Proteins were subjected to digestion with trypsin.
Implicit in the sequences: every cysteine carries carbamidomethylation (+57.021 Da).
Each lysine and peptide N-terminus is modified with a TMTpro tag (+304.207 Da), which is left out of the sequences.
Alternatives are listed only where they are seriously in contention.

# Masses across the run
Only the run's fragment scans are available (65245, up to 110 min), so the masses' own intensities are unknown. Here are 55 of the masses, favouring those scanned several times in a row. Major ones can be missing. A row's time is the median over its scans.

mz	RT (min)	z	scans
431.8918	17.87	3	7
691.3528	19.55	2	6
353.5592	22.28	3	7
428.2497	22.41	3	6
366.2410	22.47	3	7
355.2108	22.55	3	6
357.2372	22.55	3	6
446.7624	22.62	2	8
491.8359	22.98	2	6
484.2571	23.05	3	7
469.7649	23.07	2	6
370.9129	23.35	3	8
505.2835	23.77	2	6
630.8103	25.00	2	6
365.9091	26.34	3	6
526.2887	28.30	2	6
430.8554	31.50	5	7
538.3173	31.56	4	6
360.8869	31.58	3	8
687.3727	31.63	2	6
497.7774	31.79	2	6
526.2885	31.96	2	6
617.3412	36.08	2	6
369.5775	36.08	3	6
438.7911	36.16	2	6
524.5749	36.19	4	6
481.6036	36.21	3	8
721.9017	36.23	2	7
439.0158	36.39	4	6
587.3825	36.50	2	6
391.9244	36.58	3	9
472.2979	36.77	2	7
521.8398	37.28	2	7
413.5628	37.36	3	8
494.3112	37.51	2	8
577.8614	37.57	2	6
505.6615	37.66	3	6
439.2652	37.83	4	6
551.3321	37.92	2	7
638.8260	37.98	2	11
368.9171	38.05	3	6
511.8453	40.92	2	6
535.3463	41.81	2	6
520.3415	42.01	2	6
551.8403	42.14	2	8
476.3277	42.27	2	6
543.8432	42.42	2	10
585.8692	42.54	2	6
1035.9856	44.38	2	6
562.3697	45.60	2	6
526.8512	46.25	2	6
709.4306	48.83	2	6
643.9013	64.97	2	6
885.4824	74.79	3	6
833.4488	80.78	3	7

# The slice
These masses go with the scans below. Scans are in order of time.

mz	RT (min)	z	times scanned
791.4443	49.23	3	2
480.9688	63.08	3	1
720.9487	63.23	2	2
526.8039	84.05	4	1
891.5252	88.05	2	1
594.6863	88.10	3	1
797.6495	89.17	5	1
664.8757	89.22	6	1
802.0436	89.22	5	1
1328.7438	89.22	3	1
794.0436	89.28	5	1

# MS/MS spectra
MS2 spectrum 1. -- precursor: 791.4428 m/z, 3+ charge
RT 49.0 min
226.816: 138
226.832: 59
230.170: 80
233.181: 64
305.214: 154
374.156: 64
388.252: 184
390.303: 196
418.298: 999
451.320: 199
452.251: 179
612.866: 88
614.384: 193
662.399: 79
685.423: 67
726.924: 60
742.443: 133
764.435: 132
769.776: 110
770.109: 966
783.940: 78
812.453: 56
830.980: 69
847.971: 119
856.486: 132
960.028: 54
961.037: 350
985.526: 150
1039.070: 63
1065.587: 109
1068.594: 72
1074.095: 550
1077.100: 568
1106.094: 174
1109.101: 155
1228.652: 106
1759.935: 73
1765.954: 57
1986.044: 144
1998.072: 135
Top hit: M[Oxidation]PYKGSVENGAYK
Estimated probability: 0.99
Annotated peaks:
451.320: y1
614.384: y2
685.423: y3
742.443: y4
856.486: y5
985.526: y6
1228.652: y9
830.980: y10++
961.037: y12++
452.251: b1
770.109: precursor-CH4SO+++
305.214: tag ion

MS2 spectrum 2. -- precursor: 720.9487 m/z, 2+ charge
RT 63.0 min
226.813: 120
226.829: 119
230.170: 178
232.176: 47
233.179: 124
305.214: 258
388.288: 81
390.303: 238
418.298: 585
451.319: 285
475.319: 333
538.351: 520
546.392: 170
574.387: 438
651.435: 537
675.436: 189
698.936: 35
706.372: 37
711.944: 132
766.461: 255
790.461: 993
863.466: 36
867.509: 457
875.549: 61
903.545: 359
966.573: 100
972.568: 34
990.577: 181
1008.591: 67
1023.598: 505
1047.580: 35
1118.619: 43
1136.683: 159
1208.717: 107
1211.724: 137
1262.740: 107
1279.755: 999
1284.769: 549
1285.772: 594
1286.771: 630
Top hit: LGVTDISK
Estimated probability: 0.99
Annotated peaks:
451.319: y1
538.351: y2
651.435: y3
766.461: y4
867.509: y5
966.573: y6
1023.598: y7
418.298: b1
475.319: b2
574.387: b3
675.436: b4
790.461: b5
903.545: b6
990.577: b7
972.568: b7-H2O
390.303: a1
546.392: a3
875.549: a6
711.944: precursor-H2O++
305.214: tag ion

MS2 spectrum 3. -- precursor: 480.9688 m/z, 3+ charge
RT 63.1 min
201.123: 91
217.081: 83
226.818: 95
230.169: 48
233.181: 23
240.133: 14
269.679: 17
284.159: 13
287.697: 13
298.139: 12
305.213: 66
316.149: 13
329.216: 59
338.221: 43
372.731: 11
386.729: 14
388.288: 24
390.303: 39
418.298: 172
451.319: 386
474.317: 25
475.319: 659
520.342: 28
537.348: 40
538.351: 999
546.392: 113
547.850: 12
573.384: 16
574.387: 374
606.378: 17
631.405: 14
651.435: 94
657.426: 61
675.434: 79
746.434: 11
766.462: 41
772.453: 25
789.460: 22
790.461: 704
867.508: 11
The same neutral mass as scan 2, in a different charge state and at about the same time. Recurring here: that scan's b3, b4, b5, y1, y2, y3, y4 and y5.
Top hit: LGVTDISK
Estimated probability: 0.99
Annotated peaks:
451.319: y1
538.351: y2
269.679: y2++
651.435: y3
766.462: y4
867.508: y5
418.298: b1
475.319: b2
574.387: b3
675.434: b4
790.461: b5
520.342: y2-H2O
657.426: b4-H2O
772.453: b5-H2O
390.303: a1
546.392: a3
201.123: VT internal
217.081: TD internal
298.139: VTD-H2O internal
316.149: VTD internal
305.213: tag ion

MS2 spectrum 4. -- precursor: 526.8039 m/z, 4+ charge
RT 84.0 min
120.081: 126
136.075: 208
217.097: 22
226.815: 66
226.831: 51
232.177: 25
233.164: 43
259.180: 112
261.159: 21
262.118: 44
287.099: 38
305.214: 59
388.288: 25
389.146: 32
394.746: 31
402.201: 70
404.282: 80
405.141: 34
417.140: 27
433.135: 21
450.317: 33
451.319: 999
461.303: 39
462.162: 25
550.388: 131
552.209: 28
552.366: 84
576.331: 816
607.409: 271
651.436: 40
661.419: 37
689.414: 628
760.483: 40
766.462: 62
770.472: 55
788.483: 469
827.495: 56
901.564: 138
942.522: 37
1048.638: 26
Top hit: VGDIVIFNDGYGVK
Estimated probability: 0.99
Annotated peaks:
451.319: y1
550.388: y2
607.409: y3
770.472: y4
827.495: y5
942.522: y6
404.282: b1
461.303: b2
576.331: b3
689.414: b4
788.483: b5
901.564: b6
1048.638: b7
661.419: a4
760.483: a5
233.164: IF-CO internal
261.159: IF internal
262.118: FN internal
287.099: NDG internal
120.081: immonium F
136.075: immonium Y
305.214: tag ion

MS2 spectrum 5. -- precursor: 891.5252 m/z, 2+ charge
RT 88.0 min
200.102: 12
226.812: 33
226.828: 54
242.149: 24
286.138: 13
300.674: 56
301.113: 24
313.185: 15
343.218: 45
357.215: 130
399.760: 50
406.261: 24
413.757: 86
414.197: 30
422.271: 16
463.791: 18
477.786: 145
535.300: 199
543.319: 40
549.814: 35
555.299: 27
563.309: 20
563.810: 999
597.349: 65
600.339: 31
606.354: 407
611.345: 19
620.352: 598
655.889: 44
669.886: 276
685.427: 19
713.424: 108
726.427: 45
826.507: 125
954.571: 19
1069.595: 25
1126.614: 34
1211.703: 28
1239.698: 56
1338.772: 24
Top hit: THGLIQDGLVLAGAL
Estimated probability: 0.99
Annotated peaks:
406.261: b1
543.319: b2
600.339: b3
713.424: b4
826.507: b5
954.571: b6
1069.595: b7
535.300: b7++
1126.614: b8
563.810: b8++
1239.698: b9
620.352: b9++
1338.772: b10
669.886: b10++
726.427: b11++
242.149: y3-H2O
313.185: y4-H2O
555.299: b8-NH3++
611.345: b9-H2O++
685.427: a4
1211.703: a9
200.102: AGA internal
286.138: DGL internal
301.113: QDG internal
414.197: IQDG internal

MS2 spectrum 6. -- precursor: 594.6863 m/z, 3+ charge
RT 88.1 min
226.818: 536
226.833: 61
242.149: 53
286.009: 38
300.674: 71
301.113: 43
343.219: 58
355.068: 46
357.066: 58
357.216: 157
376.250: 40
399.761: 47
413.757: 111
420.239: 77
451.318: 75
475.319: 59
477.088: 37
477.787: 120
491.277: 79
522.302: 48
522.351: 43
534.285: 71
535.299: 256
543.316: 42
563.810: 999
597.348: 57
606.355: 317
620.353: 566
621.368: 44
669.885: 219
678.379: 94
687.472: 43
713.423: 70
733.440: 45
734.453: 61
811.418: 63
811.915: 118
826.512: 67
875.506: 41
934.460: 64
Same neutral mass as scan 5, in a different charge state and at about the same time. The peaks in common include that scan's b2, b4, b5, b7++, b8++, b9++ and b10++.
Top hit: THGLIQDGLVLAGAL
Estimated probability: 0.99
Annotated peaks:
543.316: b2
300.674: b3++
713.423: b4
357.216: b4++
826.512: b5
413.757: b5++
477.787: b6++
535.299: b7++
563.810: b8++
620.353: b9++
669.885: b10++
242.149: y3-H2O
301.113: QDG internal

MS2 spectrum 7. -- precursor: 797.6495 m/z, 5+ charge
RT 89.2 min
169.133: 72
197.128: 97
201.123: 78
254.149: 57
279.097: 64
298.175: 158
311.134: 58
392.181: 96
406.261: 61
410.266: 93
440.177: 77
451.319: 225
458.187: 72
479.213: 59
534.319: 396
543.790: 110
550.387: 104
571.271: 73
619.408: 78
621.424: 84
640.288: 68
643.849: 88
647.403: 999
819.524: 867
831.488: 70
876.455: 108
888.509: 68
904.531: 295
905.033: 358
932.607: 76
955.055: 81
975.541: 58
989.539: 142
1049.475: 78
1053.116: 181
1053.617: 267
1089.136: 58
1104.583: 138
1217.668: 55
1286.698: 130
Top hit: TQLPSGSELSLYDIAPVTPGVAVDLSHIPTAVK
Estimated probability: 0.99
Annotated peaks:
451.319: y1
550.387: y2
621.424: y3
819.524: y5
410.266: y5++
932.607: y6
904.531: y15++
955.055: y16++
1053.116: y18++
406.261: b1
534.319: b2
647.403: b3
831.488: b5
888.509: b6
975.541: b7
1104.583: b8
1217.668: b9
1286.698: b10-H2O
619.408: a3
169.133: PV-CO internal
197.128: PV internal
201.123: LS internal
254.149: PGV internal
279.097: YD internal
298.175: LPS internal
392.181: LYD internal
458.187: PSGSE internal
479.213: SLYD internal
571.271: PSGSEL internal
905.033: y15++ M+1
1053.617: y18++ M+1

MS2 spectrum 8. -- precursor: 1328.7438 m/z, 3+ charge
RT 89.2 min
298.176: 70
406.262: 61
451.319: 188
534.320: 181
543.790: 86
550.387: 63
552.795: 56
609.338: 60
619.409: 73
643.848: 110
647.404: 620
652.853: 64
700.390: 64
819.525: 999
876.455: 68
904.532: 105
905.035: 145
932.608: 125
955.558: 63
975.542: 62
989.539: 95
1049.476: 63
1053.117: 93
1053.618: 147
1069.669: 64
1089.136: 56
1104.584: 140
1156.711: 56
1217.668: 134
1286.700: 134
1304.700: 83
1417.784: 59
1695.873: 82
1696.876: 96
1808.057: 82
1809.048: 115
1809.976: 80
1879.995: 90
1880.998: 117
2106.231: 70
The same neutral mass as scan 7, in a different charge state and at about the same time. The peaks in common include scan 7's b8, b9, y1, y2, y5, y6, y15++ and y18++.
Top hit: TQLPSGSELSLYDIAPVTPGVAVDLSHIPTAVK
Estimated probability: 0.99
Annotated peaks:
451.319: y1
550.387: y2
819.525: y5
932.608: y6
1069.669: y7
1808.057: y15
904.532: y15++
1053.117: y18++
406.262: b1
534.320: b2
647.404: b3
975.542: b7
1104.584: b8
1217.668: b9
1304.700: b10
1417.784: b11
1695.873: b13
1879.995: b15
1286.700: b10-H2O
619.409: a3
298.176: LPS internal
905.035: y15++ M+1
1053.618: y18++ M+1
1696.876: b13 M+1
1809.048: y15 M+1
1880.998: b15 M+1

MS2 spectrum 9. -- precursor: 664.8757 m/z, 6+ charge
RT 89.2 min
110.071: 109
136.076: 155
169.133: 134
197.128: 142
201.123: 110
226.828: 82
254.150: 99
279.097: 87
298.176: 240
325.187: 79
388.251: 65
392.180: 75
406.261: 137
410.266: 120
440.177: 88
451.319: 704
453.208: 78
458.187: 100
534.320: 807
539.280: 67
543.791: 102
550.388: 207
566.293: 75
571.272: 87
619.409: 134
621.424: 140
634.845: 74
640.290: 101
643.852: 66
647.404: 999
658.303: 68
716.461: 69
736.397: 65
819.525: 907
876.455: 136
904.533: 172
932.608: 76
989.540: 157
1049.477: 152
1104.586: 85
The same neutral mass as scan 7, at another charge and at about the same time. Shared peaks include scan 7's b8, y1, y2, y3, y5, y5++, y6 and y15++.
Top hit: TQLPSGSELSLYDIAPVTPGVAVDLSHIPTAVK
Estimated probability: 0.90
Annotated peaks:
451.319: y1
550.388: y2
621.424: y3
819.525: y5
410.266: y5++
932.608: y6
904.533: y15++
406.261: b1
534.320: b2
647.404: b3
1104.586: b8
619.409: a3
169.133: PV-CO internal
197.128: PV internal
201.123: LS internal
254.150: PGV internal
279.097: YD internal
298.176: LPS internal
325.187: PGVA internal
392.180: LYD internal
453.208: DLSH internal
458.187: PSGSE internal
539.280: PGVAVD internal
571.272: PSGSEL internal
110.071: immonium H
136.076: immonium Y

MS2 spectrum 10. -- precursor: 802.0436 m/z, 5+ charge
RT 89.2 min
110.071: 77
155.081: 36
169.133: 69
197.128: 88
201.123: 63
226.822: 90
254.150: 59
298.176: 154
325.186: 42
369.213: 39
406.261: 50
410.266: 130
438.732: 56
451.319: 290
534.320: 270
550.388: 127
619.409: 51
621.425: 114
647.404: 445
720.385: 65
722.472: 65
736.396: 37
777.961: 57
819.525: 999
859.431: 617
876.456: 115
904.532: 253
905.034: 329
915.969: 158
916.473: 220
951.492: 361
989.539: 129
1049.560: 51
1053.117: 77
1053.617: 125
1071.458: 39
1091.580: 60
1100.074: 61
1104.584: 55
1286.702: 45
Top hit: TQLPSGSELSLYDIAPVTPGVAVDLSHIPTAVK, carrying a sodium ion in place of a proton (+21.982 Da) at an undetermined site
Estimated probability: 0.40
Could also be: something unlisted (prob. 0.60)
Annotated peaks:
451.319: y1
550.388: y2
621.425: y3
722.472: y4
819.525: y5
410.266: y5++
777.961: y12++
904.532: y15++
1053.117: y18++
406.261: b1
534.320: b2
647.404: b3
619.409: a3
155.081: PG internal
169.133: PV-CO internal
197.128: PV internal
201.123: LS internal
254.150: PGV internal
298.176: LPS internal
325.186: PGVA internal
369.213: APVT internal
110.071: immonium H
905.034: y15++ M+1
1053.617: y18++ M+1

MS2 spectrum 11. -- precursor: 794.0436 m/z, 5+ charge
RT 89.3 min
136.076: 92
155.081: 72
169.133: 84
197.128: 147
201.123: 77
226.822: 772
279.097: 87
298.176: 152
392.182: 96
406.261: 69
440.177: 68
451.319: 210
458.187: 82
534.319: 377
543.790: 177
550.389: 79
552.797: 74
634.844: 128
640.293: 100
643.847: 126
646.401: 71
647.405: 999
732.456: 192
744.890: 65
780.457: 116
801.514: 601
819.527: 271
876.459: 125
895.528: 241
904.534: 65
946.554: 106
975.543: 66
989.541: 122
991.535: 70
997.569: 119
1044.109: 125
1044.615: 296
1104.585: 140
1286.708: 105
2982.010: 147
Top hit: not identified

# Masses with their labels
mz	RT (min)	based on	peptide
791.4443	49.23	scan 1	M[Oxidation]PYKGSVENGAYK
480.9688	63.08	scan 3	LGVTDISK
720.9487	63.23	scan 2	LGVTDISK
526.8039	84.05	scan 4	VGDIVIFNDGYGVK
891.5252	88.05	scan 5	THGLIQDGLVLAGAL
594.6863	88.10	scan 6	THGLIQDGLVLAGAL
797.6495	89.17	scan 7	TQLPSGSELSLYDIAPVTPGVAVDLSHIPTAVK
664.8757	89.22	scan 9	TQLPSGSELSLYDIAPVTPGVAVDLSHIPTAVK
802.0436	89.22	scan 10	TQLPSGSELSLYDIAPVTPGVAVDLSHIPTAVK with a sodium ion in place of a proton (+21.982 Da) (unlocalised) (only a guess)
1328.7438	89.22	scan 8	TQLPSGSELSLYDIAPVTPGVAVDLSHIPTAVK
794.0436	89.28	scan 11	unknown